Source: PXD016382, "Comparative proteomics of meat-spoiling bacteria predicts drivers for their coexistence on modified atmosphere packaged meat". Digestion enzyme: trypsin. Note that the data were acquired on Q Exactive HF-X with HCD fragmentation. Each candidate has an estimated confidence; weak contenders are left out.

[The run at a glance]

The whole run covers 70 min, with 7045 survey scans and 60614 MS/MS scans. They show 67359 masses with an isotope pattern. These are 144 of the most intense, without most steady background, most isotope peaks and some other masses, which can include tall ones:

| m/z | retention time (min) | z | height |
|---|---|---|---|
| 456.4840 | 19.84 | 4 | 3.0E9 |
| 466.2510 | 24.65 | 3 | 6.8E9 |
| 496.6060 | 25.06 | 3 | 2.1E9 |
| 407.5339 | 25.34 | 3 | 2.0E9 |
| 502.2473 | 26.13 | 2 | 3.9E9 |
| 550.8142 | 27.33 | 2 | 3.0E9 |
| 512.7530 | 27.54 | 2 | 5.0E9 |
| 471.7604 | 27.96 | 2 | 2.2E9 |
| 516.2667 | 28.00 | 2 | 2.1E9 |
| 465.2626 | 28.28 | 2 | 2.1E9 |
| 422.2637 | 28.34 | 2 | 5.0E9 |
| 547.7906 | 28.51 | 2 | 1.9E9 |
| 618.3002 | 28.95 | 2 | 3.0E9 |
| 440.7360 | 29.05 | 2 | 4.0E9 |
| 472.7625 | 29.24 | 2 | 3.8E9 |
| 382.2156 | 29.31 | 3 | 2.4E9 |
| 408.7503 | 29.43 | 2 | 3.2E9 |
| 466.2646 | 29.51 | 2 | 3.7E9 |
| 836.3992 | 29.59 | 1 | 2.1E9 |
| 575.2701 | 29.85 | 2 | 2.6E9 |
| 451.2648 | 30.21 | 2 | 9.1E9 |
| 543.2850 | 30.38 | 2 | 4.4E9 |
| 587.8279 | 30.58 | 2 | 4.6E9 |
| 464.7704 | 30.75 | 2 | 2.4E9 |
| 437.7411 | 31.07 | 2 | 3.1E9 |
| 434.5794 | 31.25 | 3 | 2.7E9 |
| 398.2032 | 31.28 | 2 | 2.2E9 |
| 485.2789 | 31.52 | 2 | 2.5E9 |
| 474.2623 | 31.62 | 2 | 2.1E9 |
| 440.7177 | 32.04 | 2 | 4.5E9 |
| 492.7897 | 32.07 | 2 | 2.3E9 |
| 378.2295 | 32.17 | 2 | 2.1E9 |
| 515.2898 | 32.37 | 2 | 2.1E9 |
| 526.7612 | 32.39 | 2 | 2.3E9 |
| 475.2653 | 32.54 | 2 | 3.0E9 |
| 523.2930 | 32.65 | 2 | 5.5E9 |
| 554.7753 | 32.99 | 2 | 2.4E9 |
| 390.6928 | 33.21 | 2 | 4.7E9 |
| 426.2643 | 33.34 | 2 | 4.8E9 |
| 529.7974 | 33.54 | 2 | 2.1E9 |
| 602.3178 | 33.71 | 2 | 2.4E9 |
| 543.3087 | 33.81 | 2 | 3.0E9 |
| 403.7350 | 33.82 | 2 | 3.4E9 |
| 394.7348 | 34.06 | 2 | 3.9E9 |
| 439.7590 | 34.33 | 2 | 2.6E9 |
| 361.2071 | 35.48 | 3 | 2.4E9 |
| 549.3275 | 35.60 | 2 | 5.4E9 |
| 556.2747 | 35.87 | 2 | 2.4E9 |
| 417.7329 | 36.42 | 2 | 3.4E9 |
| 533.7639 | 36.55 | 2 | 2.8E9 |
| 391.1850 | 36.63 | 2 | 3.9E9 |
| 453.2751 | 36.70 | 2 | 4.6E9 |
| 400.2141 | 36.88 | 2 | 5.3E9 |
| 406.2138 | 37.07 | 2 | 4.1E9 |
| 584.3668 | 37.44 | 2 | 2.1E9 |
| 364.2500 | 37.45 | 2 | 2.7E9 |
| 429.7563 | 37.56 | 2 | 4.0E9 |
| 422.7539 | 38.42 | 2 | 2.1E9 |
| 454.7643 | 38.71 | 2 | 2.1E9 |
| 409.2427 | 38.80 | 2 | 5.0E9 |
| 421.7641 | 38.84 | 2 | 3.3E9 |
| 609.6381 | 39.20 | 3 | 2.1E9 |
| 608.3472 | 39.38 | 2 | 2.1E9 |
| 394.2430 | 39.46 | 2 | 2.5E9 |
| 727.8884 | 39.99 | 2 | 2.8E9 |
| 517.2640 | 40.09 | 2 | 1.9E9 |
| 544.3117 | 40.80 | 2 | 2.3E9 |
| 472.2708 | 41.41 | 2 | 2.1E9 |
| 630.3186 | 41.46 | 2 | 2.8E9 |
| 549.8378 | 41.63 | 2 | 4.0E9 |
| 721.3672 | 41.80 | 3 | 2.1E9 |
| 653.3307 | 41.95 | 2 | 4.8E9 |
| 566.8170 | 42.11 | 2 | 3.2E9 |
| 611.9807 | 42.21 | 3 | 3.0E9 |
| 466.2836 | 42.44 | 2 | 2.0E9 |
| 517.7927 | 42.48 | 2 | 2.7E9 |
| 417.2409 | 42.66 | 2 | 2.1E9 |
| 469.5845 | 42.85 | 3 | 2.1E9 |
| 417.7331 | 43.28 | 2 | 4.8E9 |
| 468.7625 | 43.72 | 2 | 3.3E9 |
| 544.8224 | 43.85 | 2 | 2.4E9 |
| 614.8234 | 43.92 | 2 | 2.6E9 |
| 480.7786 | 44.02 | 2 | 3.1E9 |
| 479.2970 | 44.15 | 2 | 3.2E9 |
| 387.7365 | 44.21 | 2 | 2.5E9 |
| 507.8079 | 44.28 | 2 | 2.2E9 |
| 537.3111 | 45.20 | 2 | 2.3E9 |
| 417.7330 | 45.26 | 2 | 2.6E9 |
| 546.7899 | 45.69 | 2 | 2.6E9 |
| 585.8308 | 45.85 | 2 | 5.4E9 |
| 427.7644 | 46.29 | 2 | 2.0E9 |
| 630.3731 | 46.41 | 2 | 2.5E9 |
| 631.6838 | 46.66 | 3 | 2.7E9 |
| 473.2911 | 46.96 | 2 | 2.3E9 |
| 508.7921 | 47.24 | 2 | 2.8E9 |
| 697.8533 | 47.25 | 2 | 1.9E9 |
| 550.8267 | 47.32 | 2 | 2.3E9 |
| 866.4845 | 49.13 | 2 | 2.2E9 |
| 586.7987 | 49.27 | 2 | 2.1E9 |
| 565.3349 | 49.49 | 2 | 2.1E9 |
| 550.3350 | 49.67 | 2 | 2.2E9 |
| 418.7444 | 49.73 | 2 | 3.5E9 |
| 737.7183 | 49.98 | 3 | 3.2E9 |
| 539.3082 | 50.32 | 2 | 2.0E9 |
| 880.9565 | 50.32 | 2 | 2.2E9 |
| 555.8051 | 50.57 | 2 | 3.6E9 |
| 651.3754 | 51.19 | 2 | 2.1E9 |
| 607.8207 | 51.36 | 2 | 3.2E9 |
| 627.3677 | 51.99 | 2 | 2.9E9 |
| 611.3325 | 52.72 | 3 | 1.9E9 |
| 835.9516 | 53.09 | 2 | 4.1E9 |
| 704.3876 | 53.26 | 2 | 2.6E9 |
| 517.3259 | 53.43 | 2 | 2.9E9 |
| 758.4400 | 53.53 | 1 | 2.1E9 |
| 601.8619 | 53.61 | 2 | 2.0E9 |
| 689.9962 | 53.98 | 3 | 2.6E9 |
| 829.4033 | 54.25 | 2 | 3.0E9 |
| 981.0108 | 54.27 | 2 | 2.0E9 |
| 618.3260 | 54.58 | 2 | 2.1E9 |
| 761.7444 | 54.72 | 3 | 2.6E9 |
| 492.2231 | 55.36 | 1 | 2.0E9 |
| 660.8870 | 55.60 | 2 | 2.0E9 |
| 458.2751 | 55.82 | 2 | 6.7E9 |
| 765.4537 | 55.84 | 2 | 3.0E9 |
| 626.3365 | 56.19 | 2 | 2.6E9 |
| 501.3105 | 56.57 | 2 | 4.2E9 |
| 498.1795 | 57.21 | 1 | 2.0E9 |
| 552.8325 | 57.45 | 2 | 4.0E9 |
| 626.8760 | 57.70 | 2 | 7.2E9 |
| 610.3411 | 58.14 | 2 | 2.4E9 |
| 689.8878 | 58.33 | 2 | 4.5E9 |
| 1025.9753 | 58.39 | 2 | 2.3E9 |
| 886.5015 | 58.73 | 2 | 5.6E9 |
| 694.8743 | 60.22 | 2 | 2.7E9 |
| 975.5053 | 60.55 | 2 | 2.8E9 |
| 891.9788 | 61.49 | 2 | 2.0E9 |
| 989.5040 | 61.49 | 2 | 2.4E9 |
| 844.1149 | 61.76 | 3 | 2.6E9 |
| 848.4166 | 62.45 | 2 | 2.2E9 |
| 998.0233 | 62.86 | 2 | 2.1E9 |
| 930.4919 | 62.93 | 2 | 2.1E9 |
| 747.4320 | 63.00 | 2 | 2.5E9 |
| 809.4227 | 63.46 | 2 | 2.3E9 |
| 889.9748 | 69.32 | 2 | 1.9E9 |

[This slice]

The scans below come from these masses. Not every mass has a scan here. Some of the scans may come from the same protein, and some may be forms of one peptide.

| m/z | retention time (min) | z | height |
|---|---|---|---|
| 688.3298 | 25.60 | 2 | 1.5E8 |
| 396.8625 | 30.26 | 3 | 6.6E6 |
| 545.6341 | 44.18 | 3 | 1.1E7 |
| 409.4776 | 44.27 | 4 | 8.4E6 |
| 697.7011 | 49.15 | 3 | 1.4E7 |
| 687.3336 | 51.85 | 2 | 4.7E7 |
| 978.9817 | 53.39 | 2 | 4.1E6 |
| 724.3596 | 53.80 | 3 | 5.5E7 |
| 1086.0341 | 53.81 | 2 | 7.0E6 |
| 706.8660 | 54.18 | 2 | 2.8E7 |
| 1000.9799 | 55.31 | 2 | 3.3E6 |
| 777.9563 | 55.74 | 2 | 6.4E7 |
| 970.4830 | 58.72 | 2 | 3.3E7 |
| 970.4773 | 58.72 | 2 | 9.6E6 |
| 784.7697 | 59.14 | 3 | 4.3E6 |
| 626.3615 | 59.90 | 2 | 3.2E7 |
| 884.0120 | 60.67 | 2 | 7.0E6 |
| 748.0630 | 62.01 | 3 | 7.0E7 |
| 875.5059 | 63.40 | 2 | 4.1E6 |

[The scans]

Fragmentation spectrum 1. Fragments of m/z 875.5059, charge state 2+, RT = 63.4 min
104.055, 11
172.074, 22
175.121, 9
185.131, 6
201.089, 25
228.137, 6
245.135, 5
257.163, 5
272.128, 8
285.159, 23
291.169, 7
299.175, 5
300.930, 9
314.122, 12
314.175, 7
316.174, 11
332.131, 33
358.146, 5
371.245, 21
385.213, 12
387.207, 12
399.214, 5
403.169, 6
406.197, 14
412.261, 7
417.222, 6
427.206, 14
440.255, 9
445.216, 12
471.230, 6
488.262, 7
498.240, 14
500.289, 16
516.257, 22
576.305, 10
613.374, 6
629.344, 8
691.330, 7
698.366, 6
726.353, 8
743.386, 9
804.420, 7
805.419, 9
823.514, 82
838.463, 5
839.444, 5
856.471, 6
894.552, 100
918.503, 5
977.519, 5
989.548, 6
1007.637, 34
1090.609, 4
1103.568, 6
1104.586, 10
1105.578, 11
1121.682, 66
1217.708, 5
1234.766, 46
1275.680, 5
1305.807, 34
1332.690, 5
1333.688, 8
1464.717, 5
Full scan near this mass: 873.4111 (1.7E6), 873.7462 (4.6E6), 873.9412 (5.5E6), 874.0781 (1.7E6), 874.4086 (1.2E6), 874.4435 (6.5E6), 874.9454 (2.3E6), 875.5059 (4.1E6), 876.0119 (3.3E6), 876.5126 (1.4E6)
Annotated peaks:
* 175.12 = y_1 +R
* 371.25 = y_3 +PV
* 500.29 = y_4 +E
* 613.37 = y_5 +I
* 823.51 = y_7 +PI
* 894.55 = y_8 +A
* 1007.64 = y_9 +I
* 1121.68 = y_10 +N
* 1234.77 = y_11 +L
* 1305.81 = y_12 +A
* 201.09 = b_2 +EA
* 332.13 = b_3 +M
* 445.22 = b_4 +L
* 516.26 = b_5 +A
* 629.34 = b_6 +L
* 743.39 = b_7 +N
* 856.47 = b_8 +I
* 257.16 = y_2-NH3
* 314.12 = b_3-H2O
* 427.21 = b_4-H2O
* 498.24 = b_5-H2O
* 726.35 = b_7-NH3
* 838.46 = b_8-H2O
* 839.44 = b_8-NH3
* 417.22 = a_4
* 488.26 = a_5
* 185.13 = int LA
* 228.14 = int LN
* 245.14 = int ML
* 299.18 = int ALN
* 316.17 = int AML
* 412.26 = int LALN
* 104.06 = imm. M
ID: EAMLALNIAPIIEPVR (highly likely)
From: Peptidase T (pepT, A0A9Q3SYN3)

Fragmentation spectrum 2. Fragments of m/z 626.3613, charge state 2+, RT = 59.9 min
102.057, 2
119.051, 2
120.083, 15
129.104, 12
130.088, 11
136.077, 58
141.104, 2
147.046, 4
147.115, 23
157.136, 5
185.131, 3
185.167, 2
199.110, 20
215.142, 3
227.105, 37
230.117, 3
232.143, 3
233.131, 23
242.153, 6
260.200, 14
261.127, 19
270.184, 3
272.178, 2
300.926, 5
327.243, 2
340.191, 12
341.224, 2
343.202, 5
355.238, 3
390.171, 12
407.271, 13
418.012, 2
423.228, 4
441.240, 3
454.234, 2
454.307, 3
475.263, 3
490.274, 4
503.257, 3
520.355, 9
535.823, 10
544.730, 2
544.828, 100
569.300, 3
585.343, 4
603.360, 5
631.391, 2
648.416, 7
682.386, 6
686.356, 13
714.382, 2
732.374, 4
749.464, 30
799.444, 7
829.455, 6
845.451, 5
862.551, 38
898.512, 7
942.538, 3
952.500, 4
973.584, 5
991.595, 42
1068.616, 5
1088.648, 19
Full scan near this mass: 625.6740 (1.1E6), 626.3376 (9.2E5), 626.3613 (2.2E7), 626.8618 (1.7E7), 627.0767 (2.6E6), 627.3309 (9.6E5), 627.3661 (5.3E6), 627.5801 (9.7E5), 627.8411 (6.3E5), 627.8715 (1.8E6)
Annotated peaks:
* 147.12 = y_1 +K
* 260.20 = y_2 +L
* 407.27 = y_3 +F
* 520.36 = y_4 +L
* 648.42 = y_5 +Q
* 749.46 = y_6 +T
* 862.55 = y_7 +L
* 991.60 = y_8 +E
* 1088.65 = y_9 +P
* 544.83 = y_9++
* 261.13 = b_2 +YP
* 390.17 = b_3 +E
* 503.26 = b_4 +L
* 845.45 = b_7 +TQL
* 129.10 = y_1-H2O
* 130.09 = y_1-NH3
* 631.39 = y_5-NH3
* 973.58 = y_8-H2O
* 535.82 = y_9-H2O++
* 233.13 = a_2
* 475.26 = a_4
* 199.11 = int PE-CO
* 215.14 = int LT
* 227.11 = int PE
* 230.12 = int TQ
* 340.19 = int PEL
* 343.20 = int LTQ
* 441.24 = int PELT
* 490.27 = int TQLF
* 569.30 = int PELTQ
* 682.39 = int PELTQL
* 102.06 = imm. E
* 120.08 = imm. F
* 136.08 = imm. Y
ID: YPELTQLFLK (almost certain)
From: Peptidase T (pepT, A0A9Q3SYN3)
Likely interfering peptide: AIGLVIPELDGR, 2+, precursor 626.87. Ions: b_2 185.13, y_2 232.14, b_3 242.15, b_4 355.24, b_5 454.31, y_6 686.36, y_7 799.44, y_8 898.51, y_10 1068.62

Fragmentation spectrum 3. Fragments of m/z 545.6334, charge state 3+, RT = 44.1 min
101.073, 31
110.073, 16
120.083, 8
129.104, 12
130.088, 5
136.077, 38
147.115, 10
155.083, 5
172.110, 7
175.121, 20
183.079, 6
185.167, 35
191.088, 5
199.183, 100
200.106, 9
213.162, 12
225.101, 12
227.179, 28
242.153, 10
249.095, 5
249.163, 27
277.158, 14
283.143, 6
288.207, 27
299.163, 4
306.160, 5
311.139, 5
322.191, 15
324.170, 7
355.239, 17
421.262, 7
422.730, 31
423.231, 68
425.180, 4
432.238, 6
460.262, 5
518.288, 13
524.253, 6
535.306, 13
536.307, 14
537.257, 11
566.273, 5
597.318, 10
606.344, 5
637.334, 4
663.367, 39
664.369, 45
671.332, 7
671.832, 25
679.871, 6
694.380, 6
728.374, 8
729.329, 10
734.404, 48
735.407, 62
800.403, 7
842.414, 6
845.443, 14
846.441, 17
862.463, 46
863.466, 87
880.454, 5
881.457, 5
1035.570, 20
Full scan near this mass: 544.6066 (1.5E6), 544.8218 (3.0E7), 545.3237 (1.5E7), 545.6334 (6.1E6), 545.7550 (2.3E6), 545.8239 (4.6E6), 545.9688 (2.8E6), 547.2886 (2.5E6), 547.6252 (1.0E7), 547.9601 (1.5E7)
Annotated peaks:
* 175.12 = y_1 +R
* 288.21 = y_2 +L
* 460.26 = y_4 +GD
* 597.32 = y_5 +H
* 299.16 = y_5++
* 1035.57 = y_9
* 518.29 = y_9++
* 679.87 = y_12++ +VSH
* 277.16 = b_2 +YL
* 249.16 = a_2
* 110.07 = imm. H
* 136.08 = imm. Y
ID: YLVSHPDILHGDLR (highly likely)
From: Peptidase T (pepT, A0A9Q3SYN3)
Likely interfering peptide: LIQAGANVFR, 2+, precursor 544.82. Ions: b_2 227.18, y_2 322.19, b_3 355.24, y_3 421.26, y_4 535.31, y_5 606.34, y_6 663.37, y_7 734.40, y_8 862.46

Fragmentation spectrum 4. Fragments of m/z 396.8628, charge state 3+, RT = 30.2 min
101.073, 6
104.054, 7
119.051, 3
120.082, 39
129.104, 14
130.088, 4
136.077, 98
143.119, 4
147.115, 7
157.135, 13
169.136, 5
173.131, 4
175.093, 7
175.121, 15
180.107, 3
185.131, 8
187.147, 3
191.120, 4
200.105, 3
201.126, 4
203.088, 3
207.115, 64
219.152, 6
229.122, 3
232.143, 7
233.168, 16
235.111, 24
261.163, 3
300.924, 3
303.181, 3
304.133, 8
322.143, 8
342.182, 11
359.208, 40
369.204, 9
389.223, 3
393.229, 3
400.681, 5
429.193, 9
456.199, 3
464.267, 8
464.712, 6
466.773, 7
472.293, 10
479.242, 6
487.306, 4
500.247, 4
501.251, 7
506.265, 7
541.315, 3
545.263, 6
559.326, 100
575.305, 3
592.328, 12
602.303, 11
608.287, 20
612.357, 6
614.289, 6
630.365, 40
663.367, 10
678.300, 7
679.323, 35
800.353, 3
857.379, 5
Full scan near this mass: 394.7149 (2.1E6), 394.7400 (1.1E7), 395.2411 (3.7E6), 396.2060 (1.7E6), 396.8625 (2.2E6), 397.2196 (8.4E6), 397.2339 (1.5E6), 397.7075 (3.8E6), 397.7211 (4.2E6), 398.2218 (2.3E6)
Annotated peaks:
* 175.12 = y_1 +R
* 232.14 = y_2 +G
* 369.20 = y_3 +H
* 500.25 = y_4 +M
* 614.29 = y_5 +N
* 800.35 = y_7 +GE
* 400.68 = y_7++
* 857.38 = y_8 +G
* 429.19 = y_8++
* 464.71 = y_9++ +A
* 261.16 = b_2 +LF
* 389.22 = b_4 +AG
* 456.20 = y_9-NH3++
* 233.17 = a_2
* 104.05 = imm. M
* 120.08 = imm. F
ID: LFAGGENMHGR (almost certain)
From: Peptidase T (pepT, A0A9Q3SYN3)

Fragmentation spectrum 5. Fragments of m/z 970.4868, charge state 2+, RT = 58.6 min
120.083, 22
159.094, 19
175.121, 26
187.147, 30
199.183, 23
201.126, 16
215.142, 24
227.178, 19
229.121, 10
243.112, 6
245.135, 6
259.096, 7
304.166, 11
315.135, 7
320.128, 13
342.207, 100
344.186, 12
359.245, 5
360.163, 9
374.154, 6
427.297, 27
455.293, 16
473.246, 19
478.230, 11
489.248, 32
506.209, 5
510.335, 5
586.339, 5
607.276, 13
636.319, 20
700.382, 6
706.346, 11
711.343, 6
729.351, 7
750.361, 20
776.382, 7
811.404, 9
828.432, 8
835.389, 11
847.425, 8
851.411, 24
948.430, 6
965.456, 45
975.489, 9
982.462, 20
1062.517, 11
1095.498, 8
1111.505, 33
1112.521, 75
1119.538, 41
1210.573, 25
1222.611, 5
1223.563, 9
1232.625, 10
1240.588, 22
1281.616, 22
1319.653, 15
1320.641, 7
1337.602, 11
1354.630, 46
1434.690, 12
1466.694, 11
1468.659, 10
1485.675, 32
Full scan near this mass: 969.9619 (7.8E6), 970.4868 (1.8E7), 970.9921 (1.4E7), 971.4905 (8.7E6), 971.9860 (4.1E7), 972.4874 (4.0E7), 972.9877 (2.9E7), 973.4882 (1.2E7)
Annotated peaks:
* 175.12 = y_1 +R
* 304.17 = y_2 +E
* 489.25 = y_4 +GQ
* 636.32 = y_5 +F
* 750.36 = y_6 +N
* 851.41 = y_7 +T
* 965.46 = y_8 +N
* 1112.52 = y_9 +F
* 1240.59 = y_10 +Q
* 1354.63 = y_11 +N
* 1485.68 = y_12 +M
* 227.18 = b_2 +LL
* 342.21 = b_3 +D
* 455.29 = b_4 +I
* 586.34 = b_5 +M
* 700.38 = b_6 +N
* 828.43 = b_7 +Q
* 948.43 = y_8-NH3
* 1095.50 = y_9-NH3
* 1223.56 = y_10-NH3
* 1337.60 = y_11-NH3
* 1468.66 = y_12-NH3
* 811.40 = b_7-NH3
* 1434.69 = b_12-NH3
* 199.18 = a_2
* 427.30 = a_4
* 201.13 = int LD-CO
* 229.12 = int LD
* 243.11 = int NQ
* 245.14 = int IM
* 315.14 = int GQE
* 360.16 = int DIM
* 374.15 = int MNQ
* 473.25 = int LDIM
* 120.08 = imm. F
ID: LLDIMNQFNTNFGQER (almost certain)
From: Peptidase T (pepT, A0A9Q3SYN3)
Likely interfering peptide: TLEEGQAVEFEVETSDR, 2+, precursor 969.96. Ions: b_2 215.14, b_3 344.19, y_4 478.23, y_5 607.28, y_6 706.35, b_7 729.35, y_7 835.39, y_8 982.46, y_9 1111.51, y_10 1210.57, y_11 1281.62, y_13 1466.69

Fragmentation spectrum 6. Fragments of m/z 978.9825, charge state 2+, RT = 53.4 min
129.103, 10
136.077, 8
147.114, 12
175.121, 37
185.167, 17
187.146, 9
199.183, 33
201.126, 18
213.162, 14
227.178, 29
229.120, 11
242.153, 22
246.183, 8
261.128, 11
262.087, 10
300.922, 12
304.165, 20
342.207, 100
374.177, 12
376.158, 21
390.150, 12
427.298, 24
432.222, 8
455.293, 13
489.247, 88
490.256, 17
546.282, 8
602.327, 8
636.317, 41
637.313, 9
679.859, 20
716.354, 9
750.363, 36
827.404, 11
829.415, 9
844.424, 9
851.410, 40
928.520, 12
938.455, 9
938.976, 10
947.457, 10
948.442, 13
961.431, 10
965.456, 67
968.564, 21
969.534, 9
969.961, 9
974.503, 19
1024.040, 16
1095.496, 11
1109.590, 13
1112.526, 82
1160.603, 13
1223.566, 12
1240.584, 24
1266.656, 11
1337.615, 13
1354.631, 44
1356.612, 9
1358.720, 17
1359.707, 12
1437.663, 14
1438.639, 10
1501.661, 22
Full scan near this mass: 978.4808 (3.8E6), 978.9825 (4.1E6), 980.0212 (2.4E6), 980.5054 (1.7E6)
Annotated peaks:
* 175.12 = y_1 +R
* 304.17 = y_2 +E
* 432.22 = y_3 +Q
* 489.25 = y_4 +G
* 636.32 = y_5 +F
* 750.36 = y_6 +N
* 851.41 = y_7 +T
* 965.46 = y_8 +N
* 1112.53 = y_9 +F
* 1240.58 = y_10 +Q
* 1354.63 = y_11 +N
* 1501.66 = y_12 +M[+15.9949]
* 227.18 = b_2 +LL
* 342.21 = b_3 +D
* 455.29 = b_4 +I
* 602.33 = b_5 +M[+15.9949]
* 1095.50 = y_9-NH3
* 1223.57 = y_10-NH3
* 1337.62 = y_11-NH3
* 1437.66 = y_12-CH4SO
* 827.40 = b_7-NH3
* 199.18 = a_2
* 427.30 = a_4
* 969.96 = prec-NH3++
* 201.13 = int LD-CO
* 229.12 = int LD
* 261.13 = int IM[+15.9949]
* 262.09 = int M[+15.9949]N
* 376.16 = int DIM[+15.9949]
* 390.15 = int M[+15.9949]NQ
ID: LLDIM[+15.9949]NQFNTNFGQER picked at isotope +1 (almost certain)
From: Peptidase T (pepT, A0A9Q3SYN3)

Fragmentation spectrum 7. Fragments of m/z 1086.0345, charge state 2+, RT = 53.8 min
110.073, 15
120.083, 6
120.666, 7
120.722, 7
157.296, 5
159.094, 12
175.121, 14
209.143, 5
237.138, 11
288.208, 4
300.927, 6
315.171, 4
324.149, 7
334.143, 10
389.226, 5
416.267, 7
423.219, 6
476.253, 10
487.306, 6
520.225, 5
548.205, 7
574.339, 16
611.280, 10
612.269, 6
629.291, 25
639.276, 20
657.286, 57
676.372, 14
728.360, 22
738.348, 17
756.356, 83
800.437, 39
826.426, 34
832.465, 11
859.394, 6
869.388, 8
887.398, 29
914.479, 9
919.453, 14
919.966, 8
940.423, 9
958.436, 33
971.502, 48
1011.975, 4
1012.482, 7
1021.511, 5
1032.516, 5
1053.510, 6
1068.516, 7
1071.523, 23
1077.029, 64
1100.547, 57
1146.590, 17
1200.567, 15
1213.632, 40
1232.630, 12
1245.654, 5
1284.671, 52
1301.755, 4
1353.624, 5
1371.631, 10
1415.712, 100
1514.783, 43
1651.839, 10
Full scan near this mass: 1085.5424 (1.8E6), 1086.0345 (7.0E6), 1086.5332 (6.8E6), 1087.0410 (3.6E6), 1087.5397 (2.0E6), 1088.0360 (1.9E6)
Annotated peaks:
* 175.12 = y_1 +R
* 288.21 = y_2 +L
* 416.27 = y_3 +Q
* 487.31 = y_4 +A
* 574.34 = y_5 +S
* 800.44 = y_7 +PE
* 914.48 = y_8 +N
* 971.50 = y_9 +G
* 1100.55 = y_10 +E
* 1213.63 = y_11 +I
* 1284.67 = y_12 +A
* 1415.71 = y_13 +M
* 1514.78 = y_14 +V
* 1651.84 = y_15 +H
* 826.43 = y_15++
* 1021.51 = y_18++ +GFW
* 334.14 = b_3 +EGF
* 520.23 = b_4 +W
* 657.29 = b_5 +H
* 756.36 = b_6 +V
* 887.40 = b_7 +M
* 958.44 = b_8 +A
* 1071.52 = b_9 +I
* 1200.57 = b_10 +E
* 629.29 = b_11++ +G
* 1371.63 = b_12 +N
* 639.28 = b_5-H2O
* 738.35 = b_6-H2O
* 869.39 = b_7-H2O
* 940.42 = b_8-H2O
* 1053.51 = b_9-H2O
* 1353.62 = b_12-H2O
* 728.36 = a_6
* 1077.03 = prec-H2O++
* 209.14 = int HV-CO
* 237.14 = int HV
* 324.15 = int WH
* 423.22 = int WHV
* 110.07 = imm. H
* 120.08 = imm. F
* 159.09 = imm. W
ID: EGFWHVMAIEGNPESAQLR (almost certain)
From: Peptidase T (pepT, A0A9Q3SYN3)

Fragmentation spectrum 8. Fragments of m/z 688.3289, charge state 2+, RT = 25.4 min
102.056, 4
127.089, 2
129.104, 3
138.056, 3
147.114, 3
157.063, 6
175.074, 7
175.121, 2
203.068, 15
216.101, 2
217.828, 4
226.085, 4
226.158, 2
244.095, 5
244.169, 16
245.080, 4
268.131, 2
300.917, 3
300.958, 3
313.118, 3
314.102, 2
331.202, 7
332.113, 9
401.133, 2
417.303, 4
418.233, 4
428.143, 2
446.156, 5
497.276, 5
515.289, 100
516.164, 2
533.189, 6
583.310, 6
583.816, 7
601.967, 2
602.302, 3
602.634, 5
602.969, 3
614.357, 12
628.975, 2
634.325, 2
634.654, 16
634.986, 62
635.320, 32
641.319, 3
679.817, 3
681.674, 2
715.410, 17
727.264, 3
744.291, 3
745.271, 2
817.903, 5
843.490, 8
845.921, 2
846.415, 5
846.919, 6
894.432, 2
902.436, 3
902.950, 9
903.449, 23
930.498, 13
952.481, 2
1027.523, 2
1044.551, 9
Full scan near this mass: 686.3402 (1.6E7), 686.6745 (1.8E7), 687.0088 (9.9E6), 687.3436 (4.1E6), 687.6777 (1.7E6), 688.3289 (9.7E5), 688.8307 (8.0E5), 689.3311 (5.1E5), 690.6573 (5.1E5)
Annotated peaks:
* 147.11 = y_1 +K
* 244.17 = y_2 +P
* 331.20 = y_3 +S
* 418.23 = y_4 +S
* 515.29 = y_5 +P
* 614.36 = y_6 +V
* 715.41 = y_7 +T
* 930.50 = y_9 +SQ
* 1044.55 = y_10 +N
* 203.07 = b_2 +SD
* 332.11 = b_3 +E
* 446.16 = b_4 +N
* 533.19 = b_5 +S
* 129.10 = y_1-H2O
* 226.16 = y_2-H2O
* 497.28 = y_5-H2O
* 1027.52 = y_10-NH3
* 314.10 = b_3-H2O
* 428.14 = b_4-H2O
* 516.16 = b_5-NH3
* 744.29 = b_7-H2O
* 745.27 = b_7-NH3
* 175.07 = a_2
* 679.82 = prec-NH3++
* 216.10 = int SQ
* 226.09 = int EN-H2O
* 244.10 = int EN
* 245.08 = int DE
* 102.06 = imm. E
ID: SDENSQTVPSSPK (almost certain)
From: Peptidase T (pepT, A0A9Q3SYN3)

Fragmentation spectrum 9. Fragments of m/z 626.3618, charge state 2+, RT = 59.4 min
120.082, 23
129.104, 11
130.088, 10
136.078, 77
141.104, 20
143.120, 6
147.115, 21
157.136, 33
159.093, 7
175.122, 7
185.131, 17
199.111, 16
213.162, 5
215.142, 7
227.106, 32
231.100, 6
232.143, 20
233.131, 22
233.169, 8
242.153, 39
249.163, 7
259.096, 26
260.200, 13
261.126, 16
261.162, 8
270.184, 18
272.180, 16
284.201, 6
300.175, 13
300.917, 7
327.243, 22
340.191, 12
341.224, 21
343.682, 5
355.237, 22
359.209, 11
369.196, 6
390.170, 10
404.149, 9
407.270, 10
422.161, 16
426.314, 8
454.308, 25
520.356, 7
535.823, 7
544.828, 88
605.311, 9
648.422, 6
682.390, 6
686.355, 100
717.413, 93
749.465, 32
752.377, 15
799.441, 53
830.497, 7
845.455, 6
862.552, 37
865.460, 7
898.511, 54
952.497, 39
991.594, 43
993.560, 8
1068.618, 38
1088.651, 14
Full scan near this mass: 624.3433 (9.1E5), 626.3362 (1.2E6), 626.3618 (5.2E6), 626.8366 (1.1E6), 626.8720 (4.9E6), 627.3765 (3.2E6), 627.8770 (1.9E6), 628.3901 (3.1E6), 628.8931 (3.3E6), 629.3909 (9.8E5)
Same precursor as scan 2 and at about the same time. Recurring here: that scan's y_3, y_4, y_5, y_6, y_7, y_8, y_9 and y_9++.
Annotated peaks:
* 147.12 = y_1 +K
* 260.20 = y_2 +L
* 407.27 = y_3 +F
* 520.36 = y_4 +L
* 648.42 = y_5 +Q
* 749.47 = y_6 +T
* 862.55 = y_7 +L
* 991.59 = y_8 +E
* 1088.65 = y_9 +P
* 544.83 = y_9++
* 261.13 = b_2 +YP
* 390.17 = b_3 +E
* 845.46 = b_7
* 129.10 = y_1-H2O
* 130.09 = y_1-NH3
* 535.82 = y_9-H2O++
* 233.13 = a_2
* 340.19 = int PEL
* 682.39 = int PELTQL
* 120.08 = imm. F
* 136.08 = imm. Y
ID: YPELTQLFLK (almost certain)
From: Peptidase T (pepT, A0A9Q3SYN3)
Likely interfering peptide: AIGLVIPELDGR, 2+, precursor 626.88. Ions: y_1 175.12, b_2 185.13, y_2 232.14, b_3 242.15, b_4 355.24, b_5 454.31, y_6 686.36, y_7 799.44, y_8 898.51, y_10 1068.62

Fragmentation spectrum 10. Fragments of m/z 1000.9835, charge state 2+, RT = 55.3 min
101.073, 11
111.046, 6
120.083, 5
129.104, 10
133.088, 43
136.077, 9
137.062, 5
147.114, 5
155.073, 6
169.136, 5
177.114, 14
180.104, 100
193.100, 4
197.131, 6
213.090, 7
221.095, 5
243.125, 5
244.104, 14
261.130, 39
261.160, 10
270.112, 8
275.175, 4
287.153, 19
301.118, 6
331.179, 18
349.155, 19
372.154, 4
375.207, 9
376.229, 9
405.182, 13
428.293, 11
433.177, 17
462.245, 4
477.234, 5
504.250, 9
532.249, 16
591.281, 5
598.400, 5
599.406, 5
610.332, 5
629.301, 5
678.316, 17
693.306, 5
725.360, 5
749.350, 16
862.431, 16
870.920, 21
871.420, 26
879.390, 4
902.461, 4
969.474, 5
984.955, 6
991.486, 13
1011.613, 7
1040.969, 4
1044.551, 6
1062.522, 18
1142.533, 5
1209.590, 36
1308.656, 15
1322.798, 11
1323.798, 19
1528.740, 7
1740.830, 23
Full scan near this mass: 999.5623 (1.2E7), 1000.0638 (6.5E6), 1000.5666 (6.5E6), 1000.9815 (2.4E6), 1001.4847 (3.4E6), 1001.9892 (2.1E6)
Annotated peaks:
* 147.11 = y_1 +K
* 261.16 = y_2 +N
* 477.23 = y_4 +TD
* 591.28 = y_5 +N
* 678.32 = y_6 +S
* 749.35 = y_7 +A
* 862.43 = y_8 +L
* 991.49 = y_9 +E
* 1062.52 = y_10 +A
* 1209.59 = y_11 +F
* 1308.66 = y_12 +V
* 1528.74 = y_14 +GY
* 1740.83 = y_16 +PD
* 870.92 = y_16++
* 261.13 = b_2 +IM[+15.9949]
* 693.31 = b_6
* 129.10 = y_1-H2O
* 197.13 = b_2-CH4SO
* 629.30 = b_6-CH4SO
* 270.11 = int PDG
* 433.18 = int PDGY
* 532.25 = int PDGYV
* 120.08 = imm. F
* 136.08 = imm. Y
* 871.42 = y_16++ M+1
ID: IM[+15.9949]PDGYVFAELASNTDNK (almost certain)
From: Peptidase T (pepT, A0A9Q3SYN3)

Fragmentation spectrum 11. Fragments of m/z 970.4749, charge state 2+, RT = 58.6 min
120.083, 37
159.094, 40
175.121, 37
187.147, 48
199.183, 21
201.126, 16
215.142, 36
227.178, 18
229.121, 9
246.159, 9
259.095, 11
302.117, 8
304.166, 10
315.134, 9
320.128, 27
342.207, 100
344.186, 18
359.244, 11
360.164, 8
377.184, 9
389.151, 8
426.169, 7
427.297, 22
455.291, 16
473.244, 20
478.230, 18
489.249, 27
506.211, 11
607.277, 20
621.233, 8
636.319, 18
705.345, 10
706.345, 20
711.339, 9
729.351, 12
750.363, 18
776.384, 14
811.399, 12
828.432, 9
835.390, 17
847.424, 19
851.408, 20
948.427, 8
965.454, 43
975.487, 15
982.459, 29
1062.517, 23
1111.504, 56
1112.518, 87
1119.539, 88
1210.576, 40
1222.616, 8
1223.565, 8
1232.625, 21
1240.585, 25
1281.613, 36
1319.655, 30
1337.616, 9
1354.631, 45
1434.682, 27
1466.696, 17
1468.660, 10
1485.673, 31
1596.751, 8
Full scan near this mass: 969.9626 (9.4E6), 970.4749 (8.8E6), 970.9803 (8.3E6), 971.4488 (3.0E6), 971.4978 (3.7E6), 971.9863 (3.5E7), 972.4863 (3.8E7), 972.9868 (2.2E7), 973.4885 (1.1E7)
The same precursor as scan 5 and at about the same time. Shared peaks include scan 5's y_5, y_6, y_7, y_8, y_9, y_10, y_11 and y_12.
Annotated peaks:
* 175.12 = y_1 +R
* 304.17 = y_2 +E
* 489.25 = y_4 +GQ
* 636.32 = y_5 +F
* 750.36 = y_6 +N
* 851.41 = y_7 +T
* 965.45 = y_8 +N
* 1112.52 = y_9 +F
* 1240.59 = y_10 +Q
* 1354.63 = y_11 +N
* 1485.67 = y_12 +M
* 227.18 = b_2 +LL
* 342.21 = b_3 +D
* 455.29 = b_4 +I
* 828.43 = b_7 +MNQ
* 948.43 = y_8-NH3
* 1223.57 = y_10-NH3
* 1337.62 = y_11-NH3
* 1434.68 = b_12-NH3
* 199.18 = a_2
* 427.30 = a_4
* 201.13 = int LD-CO
* 229.12 = int LD
* 315.13 = int GQE
* 360.16 = int DIM
* 120.08 = imm. F
ID: LLDIMNQFNTNFGQER (highly likely)
From: Peptidase T (pepT, A0A9Q3SYN3)
Likely interfering peptide: TLEEGQAVEFEVETSDR, 2+, precursor 969.96. Ions: b_2 215.14, b_3 344.19, y_3 377.18, y_4 478.23, y_5 607.28, y_6 706.35, b_7 729.35, y_7 835.39, y_8 982.46, y_9 1111.50, y_10 1210.58, y_11 1281.61, y_13 1466.70

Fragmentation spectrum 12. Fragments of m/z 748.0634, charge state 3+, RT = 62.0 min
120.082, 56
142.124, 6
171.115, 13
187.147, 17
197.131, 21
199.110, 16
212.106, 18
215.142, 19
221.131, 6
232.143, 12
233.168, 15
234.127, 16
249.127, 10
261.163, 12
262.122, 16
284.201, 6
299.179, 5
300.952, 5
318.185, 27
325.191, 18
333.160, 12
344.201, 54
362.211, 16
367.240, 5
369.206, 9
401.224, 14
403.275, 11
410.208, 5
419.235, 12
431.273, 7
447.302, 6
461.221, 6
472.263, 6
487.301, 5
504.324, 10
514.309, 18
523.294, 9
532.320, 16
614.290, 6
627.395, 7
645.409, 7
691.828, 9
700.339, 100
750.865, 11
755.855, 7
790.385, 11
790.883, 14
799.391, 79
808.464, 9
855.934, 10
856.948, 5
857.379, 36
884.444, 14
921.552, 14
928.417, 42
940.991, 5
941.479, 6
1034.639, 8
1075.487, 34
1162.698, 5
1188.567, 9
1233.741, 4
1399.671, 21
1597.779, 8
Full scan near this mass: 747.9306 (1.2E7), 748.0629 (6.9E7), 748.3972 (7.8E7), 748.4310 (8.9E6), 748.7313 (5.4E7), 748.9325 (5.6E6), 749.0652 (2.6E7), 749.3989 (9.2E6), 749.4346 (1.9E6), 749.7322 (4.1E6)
Against scan 4, the neutral mass is about 1053.60 Da heavier. Shared peaks include that scan's y_2, y_3, y_5 and y_8.
Annotated peaks:
* 232.14 = y_2 +GR
* 369.21 = y_3 +H
* 614.29 = y_5 +NM
* 857.38 = y_8 +GGE
* 928.42 = y_9 +A
* 1075.49 = y_10 +F
* 1188.57 = y_11 +L
* 1399.67 = y_13 +PN
* 700.34 = y_13++
* 750.87 = y_14++ +T
* 1597.78 = y_15 +P
* 799.39 = y_15++
* 855.93 = y_16++ +L
* 884.44 = y_17++ +G
* 940.99 = y_18++ +L
* 215.14 = b_2 +IT
* 362.21 = b_3 +F
* 532.32 = b_5 +LG
* 645.41 = b_6 +L
* 691.83 = y_13-NH3++
* 790.39 = y_15-H2O++
* 790.88 = y_15-NH3++
* 197.13 = b_2-H2O
* 344.20 = b_3-H2O
* 514.31 = b_5-H2O
* 627.40 = b_6-H2O
* 187.15 = a_2
* 504.32 = a_5
* 171.12 = int LG
* 199.11 = int PT
* 212.11 = int PN
* 221.13 = int TF-CO
* 233.17 = int FL-CO
* 249.13 = int TF
* 261.16 = int FL
* 284.20 = int LGL
* 318.19 = int FLG
* 325.19 = int PNL
* 410.21 = int PTPN
* 419.24 = int TFLG
* 431.27 = int FLGL
* 472.26 = int PNLF
* 523.29 = int PTPNL
* 120.08 = imm. F
ID: ITFLGLPTPNLFAGGENMHGR (almost certain)
From: Peptidase T (pepT, A0A9Q3SYN3)
Likely interfering peptide: NFAQILTFGTLAAK, 2+, precursor 747.93. Ions: b_2 262.12, b_3 333.16, b_4 461.22, y_8 808.46, y_9 921.55, y_10 1034.64, y_11 1162.70, y_12 1233.74

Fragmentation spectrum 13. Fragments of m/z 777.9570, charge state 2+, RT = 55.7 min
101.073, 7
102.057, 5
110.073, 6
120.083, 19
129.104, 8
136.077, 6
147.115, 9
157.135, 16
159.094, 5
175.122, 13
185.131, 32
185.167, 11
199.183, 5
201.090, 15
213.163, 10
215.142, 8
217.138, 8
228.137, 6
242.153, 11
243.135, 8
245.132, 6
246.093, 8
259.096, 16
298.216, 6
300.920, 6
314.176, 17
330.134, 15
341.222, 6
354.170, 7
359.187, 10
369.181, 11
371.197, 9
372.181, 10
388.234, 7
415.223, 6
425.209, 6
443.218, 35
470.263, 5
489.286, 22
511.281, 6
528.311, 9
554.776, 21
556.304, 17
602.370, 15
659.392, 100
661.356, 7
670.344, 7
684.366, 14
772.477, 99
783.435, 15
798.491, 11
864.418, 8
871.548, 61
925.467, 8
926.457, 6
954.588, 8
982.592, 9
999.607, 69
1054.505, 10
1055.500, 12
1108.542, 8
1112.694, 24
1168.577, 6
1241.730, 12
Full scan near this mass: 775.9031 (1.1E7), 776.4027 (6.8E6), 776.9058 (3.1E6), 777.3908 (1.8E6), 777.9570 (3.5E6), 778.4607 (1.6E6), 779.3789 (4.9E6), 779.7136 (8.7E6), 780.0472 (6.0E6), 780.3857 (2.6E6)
Annotated peaks:
* 175.12 = y_1 +R
* 388.23 = y_3 +NV
* 489.29 = y_4 +T
* 602.37 = y_5 +L
* 659.39 = y_6 +G
* 772.48 = y_7 +I
* 871.55 = y_8 +V
* 999.61 = y_9 +Q
* 1112.69 = y_10 +L
* 1241.73 = y_11 +E
* 185.13 = b_2 +LA
* 314.18 = b_3 +E
* 443.22 = b_4 +E
* 556.30 = b_5 +L
* 684.37 = b_6 +Q
* 783.44 = b_7 +V
* 425.21 = b_4-H2O
* 157.14 = a_2
* 415.22 = a_4
* 528.31 = a_5
* 185.17 = int VI-CO
* 201.09 = int AE
* 213.16 = int VI
* 215.14 = int LT
* 228.14 = int QV
* 242.15 = int LQ
* 243.14 = int EL
* 259.10 = int EE
* 330.13 = int AEE
* 341.22 = int LQV
* 354.17 = int EEL-H2O
* 371.20 = int ELQ
* 372.18 = int EEL
* 101.07 = imm. Q
* 102.06 = imm. E
ID: LAEELQVIGLTNVR (almost certain)
From: Peptidase T (pepT, A0A9Q3SYN3)

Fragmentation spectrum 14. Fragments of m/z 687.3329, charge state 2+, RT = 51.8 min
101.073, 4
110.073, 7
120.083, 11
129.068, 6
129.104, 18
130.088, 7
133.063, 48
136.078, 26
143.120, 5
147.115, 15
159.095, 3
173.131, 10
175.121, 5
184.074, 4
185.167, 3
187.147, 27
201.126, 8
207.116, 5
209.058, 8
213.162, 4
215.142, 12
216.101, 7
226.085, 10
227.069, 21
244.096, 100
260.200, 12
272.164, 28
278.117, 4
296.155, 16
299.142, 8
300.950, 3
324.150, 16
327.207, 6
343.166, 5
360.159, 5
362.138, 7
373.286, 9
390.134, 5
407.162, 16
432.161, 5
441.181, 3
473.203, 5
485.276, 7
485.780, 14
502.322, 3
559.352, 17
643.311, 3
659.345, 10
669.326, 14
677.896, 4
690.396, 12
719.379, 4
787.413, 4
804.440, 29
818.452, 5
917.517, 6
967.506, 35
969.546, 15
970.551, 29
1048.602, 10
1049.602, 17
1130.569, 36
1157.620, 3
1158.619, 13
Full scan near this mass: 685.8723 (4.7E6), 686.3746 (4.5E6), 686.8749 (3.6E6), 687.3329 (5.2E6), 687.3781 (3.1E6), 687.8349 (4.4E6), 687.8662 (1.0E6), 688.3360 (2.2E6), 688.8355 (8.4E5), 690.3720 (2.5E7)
Annotated peaks:
* 147.12 = y_1 +K
* 260.20 = y_2 +L
* 373.29 = y_3 +I
* 559.35 = y_5 +GE
* 690.40 = y_6 +M
* 804.44 = y_7 +N
* 967.51 = y_8 +Y
* 1130.57 = y_9 +Y
* 244.10 = b_2 +DQ
* 407.16 = b_3 +Y
* 129.10 = y_1-H2O
* 130.09 = y_1-NH3
* 787.41 = y_7-NH3
* 226.09 = b_2-H2O
* 227.07 = b_2-NH3
* 390.13 = b_3-NH3
* 216.10 = a_2
* 278.12 = int YN
* 432.16 = int NMGE
* 441.18 = int YYN
* 101.07 = imm. Q
* 136.08 = imm. Y
ID: DQYYNMGEILK (almost certain)
From: Peptidase T (pepT, A0A9Q3SYN3)

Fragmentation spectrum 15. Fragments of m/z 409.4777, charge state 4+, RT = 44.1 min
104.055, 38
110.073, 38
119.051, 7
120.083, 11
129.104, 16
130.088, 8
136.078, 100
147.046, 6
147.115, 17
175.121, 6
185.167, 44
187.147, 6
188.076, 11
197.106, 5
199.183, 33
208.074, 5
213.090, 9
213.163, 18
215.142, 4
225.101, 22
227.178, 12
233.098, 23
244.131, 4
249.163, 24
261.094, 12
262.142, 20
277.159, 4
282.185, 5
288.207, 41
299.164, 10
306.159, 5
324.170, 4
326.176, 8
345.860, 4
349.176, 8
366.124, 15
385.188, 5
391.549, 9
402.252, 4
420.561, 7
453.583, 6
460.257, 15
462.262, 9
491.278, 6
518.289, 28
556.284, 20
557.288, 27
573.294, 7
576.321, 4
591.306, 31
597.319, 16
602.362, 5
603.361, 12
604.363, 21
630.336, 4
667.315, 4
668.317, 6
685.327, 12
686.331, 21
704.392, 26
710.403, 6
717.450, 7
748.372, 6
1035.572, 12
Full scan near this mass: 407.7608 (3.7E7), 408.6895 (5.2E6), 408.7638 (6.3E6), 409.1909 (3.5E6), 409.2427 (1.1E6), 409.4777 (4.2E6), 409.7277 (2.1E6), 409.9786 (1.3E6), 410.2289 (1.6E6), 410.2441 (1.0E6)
Same neutral mass as scan 3, in a different charge state and at about the same time. Recurring here: scan 3's b_2, y_1, y_2, y_4, y_5, y_5++, y_9 and y_9++.
Annotated peaks:
* 175.12 = y_1 +R
* 288.21 = y_2 +L
* 460.26 = y_4 +GD
* 597.32 = y_5 +H
* 299.16 = y_5++
* 710.40 = y_6 +L
* 1035.57 = y_9 +PDI
* 518.29 = y_9++
* 345.86 = y_9+++
* 391.55 = y_10+++ +H
* 630.34 = y_11++ +S
* 420.56 = y_11+++
* 453.58 = y_12+++ +V
* 491.28 = y_13+++ +L
* 277.16 = b_2 +YL
* 249.16 = a_2
* 306.16 = int VSH-H2O
* 324.17 = int VSH
* 326.18 = int PDI
* 576.32 = int PDILH
* 110.07 = imm. H
* 136.08 = imm. Y
ID: YLVSHPDILHGDLR (almost certain)
From: Peptidase T (pepT, A0A9Q3SYN3)

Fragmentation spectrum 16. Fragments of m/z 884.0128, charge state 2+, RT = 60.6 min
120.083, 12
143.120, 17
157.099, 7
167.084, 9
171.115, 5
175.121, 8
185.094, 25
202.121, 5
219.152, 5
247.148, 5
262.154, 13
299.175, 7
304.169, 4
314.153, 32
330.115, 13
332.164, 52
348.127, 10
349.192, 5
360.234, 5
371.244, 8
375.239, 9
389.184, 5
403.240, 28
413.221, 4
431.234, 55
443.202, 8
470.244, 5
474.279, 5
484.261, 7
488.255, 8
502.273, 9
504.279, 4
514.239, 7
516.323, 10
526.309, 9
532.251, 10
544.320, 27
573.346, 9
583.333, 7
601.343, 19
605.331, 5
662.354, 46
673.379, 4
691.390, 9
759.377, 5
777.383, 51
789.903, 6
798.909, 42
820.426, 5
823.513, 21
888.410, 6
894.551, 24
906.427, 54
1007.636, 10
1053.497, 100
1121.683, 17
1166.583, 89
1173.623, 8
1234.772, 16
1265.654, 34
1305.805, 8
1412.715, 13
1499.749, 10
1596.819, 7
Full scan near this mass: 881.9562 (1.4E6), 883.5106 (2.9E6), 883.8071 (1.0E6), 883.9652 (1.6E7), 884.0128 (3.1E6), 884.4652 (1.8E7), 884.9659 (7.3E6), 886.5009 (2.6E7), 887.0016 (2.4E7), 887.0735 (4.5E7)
Annotated peaks:
* 175.12 = y_1 +R
* 371.24 = y_3 +PV
* 823.51 = y_7
* 894.55 = y_8 +A
* 1007.64 = y_9 +I
* 1121.68 = y_10 +N
* 1234.77 = y_11 +L
* 1305.81 = y_12 +A
* 348.13 = b_3 +EAM[+15.9949]
* 532.25 = b_5 +LA
* 759.38 = b_7 +LN
* 330.12 = b_3-H2O
* 443.20 = b_4-H2O
* 514.24 = b_5-H2O
ID: EAM[+15.9949]LALNIAPIIEPVR picked at isotope +1 (almost certain)
From: Peptidase T (pepT, A0A9Q3SYN3)

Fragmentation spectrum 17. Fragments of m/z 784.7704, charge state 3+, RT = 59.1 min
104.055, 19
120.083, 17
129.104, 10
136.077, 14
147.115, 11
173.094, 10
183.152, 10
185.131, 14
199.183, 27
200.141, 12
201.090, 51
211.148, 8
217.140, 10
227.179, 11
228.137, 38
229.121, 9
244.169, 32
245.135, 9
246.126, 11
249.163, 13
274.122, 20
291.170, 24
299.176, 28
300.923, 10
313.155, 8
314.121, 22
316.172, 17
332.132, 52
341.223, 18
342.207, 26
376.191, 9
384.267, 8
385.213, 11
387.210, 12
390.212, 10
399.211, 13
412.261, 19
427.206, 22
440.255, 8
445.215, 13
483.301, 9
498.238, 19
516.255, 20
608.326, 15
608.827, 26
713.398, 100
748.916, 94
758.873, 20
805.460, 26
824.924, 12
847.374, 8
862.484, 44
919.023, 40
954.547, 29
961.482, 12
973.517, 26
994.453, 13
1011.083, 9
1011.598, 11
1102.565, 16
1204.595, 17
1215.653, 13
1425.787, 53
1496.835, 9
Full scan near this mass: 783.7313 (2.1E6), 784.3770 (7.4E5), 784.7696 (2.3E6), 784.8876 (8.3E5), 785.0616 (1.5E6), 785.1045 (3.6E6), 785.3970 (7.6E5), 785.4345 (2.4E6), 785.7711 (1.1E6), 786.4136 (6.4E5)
Compared with scan 1, the neutral mass is about 602.29 Da heavier. The peaks in common include that scan's b_2, b_3, b_4 and b_5. Shifted by that mass: that scan's y_3 to 973.52 (y_10 here), y_4 to 1102.57 (y_11 here), y_5 to 1215.65 (y_12 here), y_7 to 1425.79 (y_14 here), y_8 to 1496.84 (y_15 here).
Annotated peaks:
* 147.12 = y_1 +K
* 291.17 = y_3 +GS
* 973.52 = y_10
* 1102.57 = y_11 +E
* 1215.65 = y_12 +I
* 608.33 = y_12++
* 1425.79 = y_14 +PI
* 713.40 = y_14++
* 1496.84 = y_15 +A
* 748.92 = y_15++
* 805.46 = y_16++ +I
* 862.48 = y_17++ +N
* 919.02 = y_18++ +L
* 954.55 = y_19++ +A
* 1011.08 = y_20++ +L
* 201.09 = b_2 +EA
* 332.13 = b_3 +M
* 445.22 = b_4 +L
* 516.26 = b_5 +A
* 129.10 = y_1-H2O
* 274.12 = y_6-NH3++
* 314.12 = b_3-H2O
* 427.21 = b_4-H2O
* 173.09 = a_2
* 183.15 = int PI-CO
* 185.13 = int LA
* 199.18 = int II-CO
* 200.14 = int LN-CO
* 211.15 = int PI
* 217.14 = int ML-CO
* 227.18 = int II
* 228.14 = int LN
* 245.14 = int ML
* 299.18 = int ALN
* 316.17 = int AML
* 341.22 = int LNI
* 387.21 = int AMLA
* 412.26 = int LALN
* 104.06 = imm. M
ID: EAMLALNIAPIIEPVRGGTDGSK (almost certain)
From: Peptidase T (pepT, A0A9Q3SYN3)

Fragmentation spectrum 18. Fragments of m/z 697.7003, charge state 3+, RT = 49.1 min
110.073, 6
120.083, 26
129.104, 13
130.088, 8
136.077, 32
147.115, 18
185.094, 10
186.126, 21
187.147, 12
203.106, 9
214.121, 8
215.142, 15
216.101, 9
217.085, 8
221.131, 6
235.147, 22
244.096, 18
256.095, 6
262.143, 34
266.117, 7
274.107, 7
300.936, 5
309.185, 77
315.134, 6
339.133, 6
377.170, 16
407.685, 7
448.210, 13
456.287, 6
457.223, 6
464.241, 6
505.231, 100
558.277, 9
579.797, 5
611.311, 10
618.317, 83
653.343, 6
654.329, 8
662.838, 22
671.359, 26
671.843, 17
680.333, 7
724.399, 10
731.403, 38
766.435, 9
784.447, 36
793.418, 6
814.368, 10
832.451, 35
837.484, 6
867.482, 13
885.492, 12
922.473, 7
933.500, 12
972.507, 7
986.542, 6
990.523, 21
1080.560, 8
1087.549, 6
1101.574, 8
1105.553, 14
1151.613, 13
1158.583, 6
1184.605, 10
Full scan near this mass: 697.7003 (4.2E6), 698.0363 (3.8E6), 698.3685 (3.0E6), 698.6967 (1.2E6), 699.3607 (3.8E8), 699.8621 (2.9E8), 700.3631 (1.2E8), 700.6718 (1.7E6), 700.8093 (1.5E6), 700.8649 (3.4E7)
Annotated peaks:
* 147.12 = y_1 +K
* 262.14 = y_2 +D
* 377.17 = y_3 +D
* 448.21 = y_4 +A
* 505.23 = y_5 +G
* 618.32 = y_6 +L
* 731.40 = y_7 +L
* 832.45 = y_8 +T
* 933.50 = y_9 +T
* 990.52 = y_10 +G
* 1105.55 = y_11 +D
* 654.33 = y_13++ +TT
* 457.22 = b_4
* 558.28 = b_5 +T
* 671.36 = b_6 +L
* 784.45 = b_7 +I
* 885.49 = b_8 +T
* 986.54 = b_9 +T
* 1101.57 = b_10 +D
* 1158.58 = b_11 +G
* 579.80 = b_11++
* 129.10 = y_1-H2O
* 130.09 = y_1-NH3
* 972.51 = y_10-H2O
* 1087.55 = y_11-H2O
* 653.34 = b_6-H2O
* 766.44 = b_7-H2O
* 867.48 = b_8-H2O
* 671.84 = b_13-H2O++
* 235.15 = a_2
* 185.09 = int TT-H2O
* 187.15 = int TL-CO
* 203.11 = int TT
* 215.14 = int TL
* 217.09 = int TD
* 244.10 = int GAD
* 256.10 = int TDG-H2O
* 274.11 = int TDG
* 110.07 = imm. H
* 136.08 = imm. Y
ID: YVGHTLITTDGTTLLGADDK (almost certain)
From: Peptidase T (pepT, A0A9Q3SYN3)

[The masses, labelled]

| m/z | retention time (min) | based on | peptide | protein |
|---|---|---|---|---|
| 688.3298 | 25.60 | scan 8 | SDENSQTVPSSPK | pepT |
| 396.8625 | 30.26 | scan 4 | LFAGGENMHGR | pepT |
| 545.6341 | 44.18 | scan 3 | YLVSHPDILHGDLR | pepT |
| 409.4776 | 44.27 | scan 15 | YLVSHPDILHGDLR | pepT |
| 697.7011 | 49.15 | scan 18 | YVGHTLITTDGTTLLGADDK | pepT |
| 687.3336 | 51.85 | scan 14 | DQYYNMGEILK | pepT |
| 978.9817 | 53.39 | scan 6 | LLDIM[+15.9949]NQFNTNFGQER picked at isotope +1 | pepT |
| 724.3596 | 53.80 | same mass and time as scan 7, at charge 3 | EGFWHVMAIEGNPESAQLR | pepT |
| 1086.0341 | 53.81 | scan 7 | EGFWHVMAIEGNPESAQLR | pepT |
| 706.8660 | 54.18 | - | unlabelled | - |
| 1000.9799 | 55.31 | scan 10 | IM[+15.9949]PDGYVFAELASNTDNK | pepT |
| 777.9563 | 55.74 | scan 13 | LAEELQVIGLTNVR | pepT |
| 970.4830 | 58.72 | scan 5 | LLDIMNQFNTNFGQER | pepT |
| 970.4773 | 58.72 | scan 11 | LLDIMNQFNTNFGQER | pepT |
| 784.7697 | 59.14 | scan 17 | EAMLALNIAPIIEPVRGGTDGSK | pepT |
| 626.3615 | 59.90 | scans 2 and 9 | YPELTQLFLK | pepT |
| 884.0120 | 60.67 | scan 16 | EAM[+15.9949]LALNIAPIIEPVR picked at isotope +1 | pepT |
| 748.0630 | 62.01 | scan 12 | ITFLGLPTPNLFAGGENMHGR | pepT |
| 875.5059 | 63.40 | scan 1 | EAMLALNIAPIIEPVR | pepT |

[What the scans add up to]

- Scans 1, 2, 3, 4, 5, 6, 7, 8, 9, 10, 11, 12, 13, 14, 15, 16, 17 and 18: 13 peptides of Peptidase T (pepT, A0A9Q3SYN3). These scans cover residues 6-15, 23-35, 43-74, 129-148, 160-173, 265-283, 301-316, 323-333 and 344-387 of its 411 residues.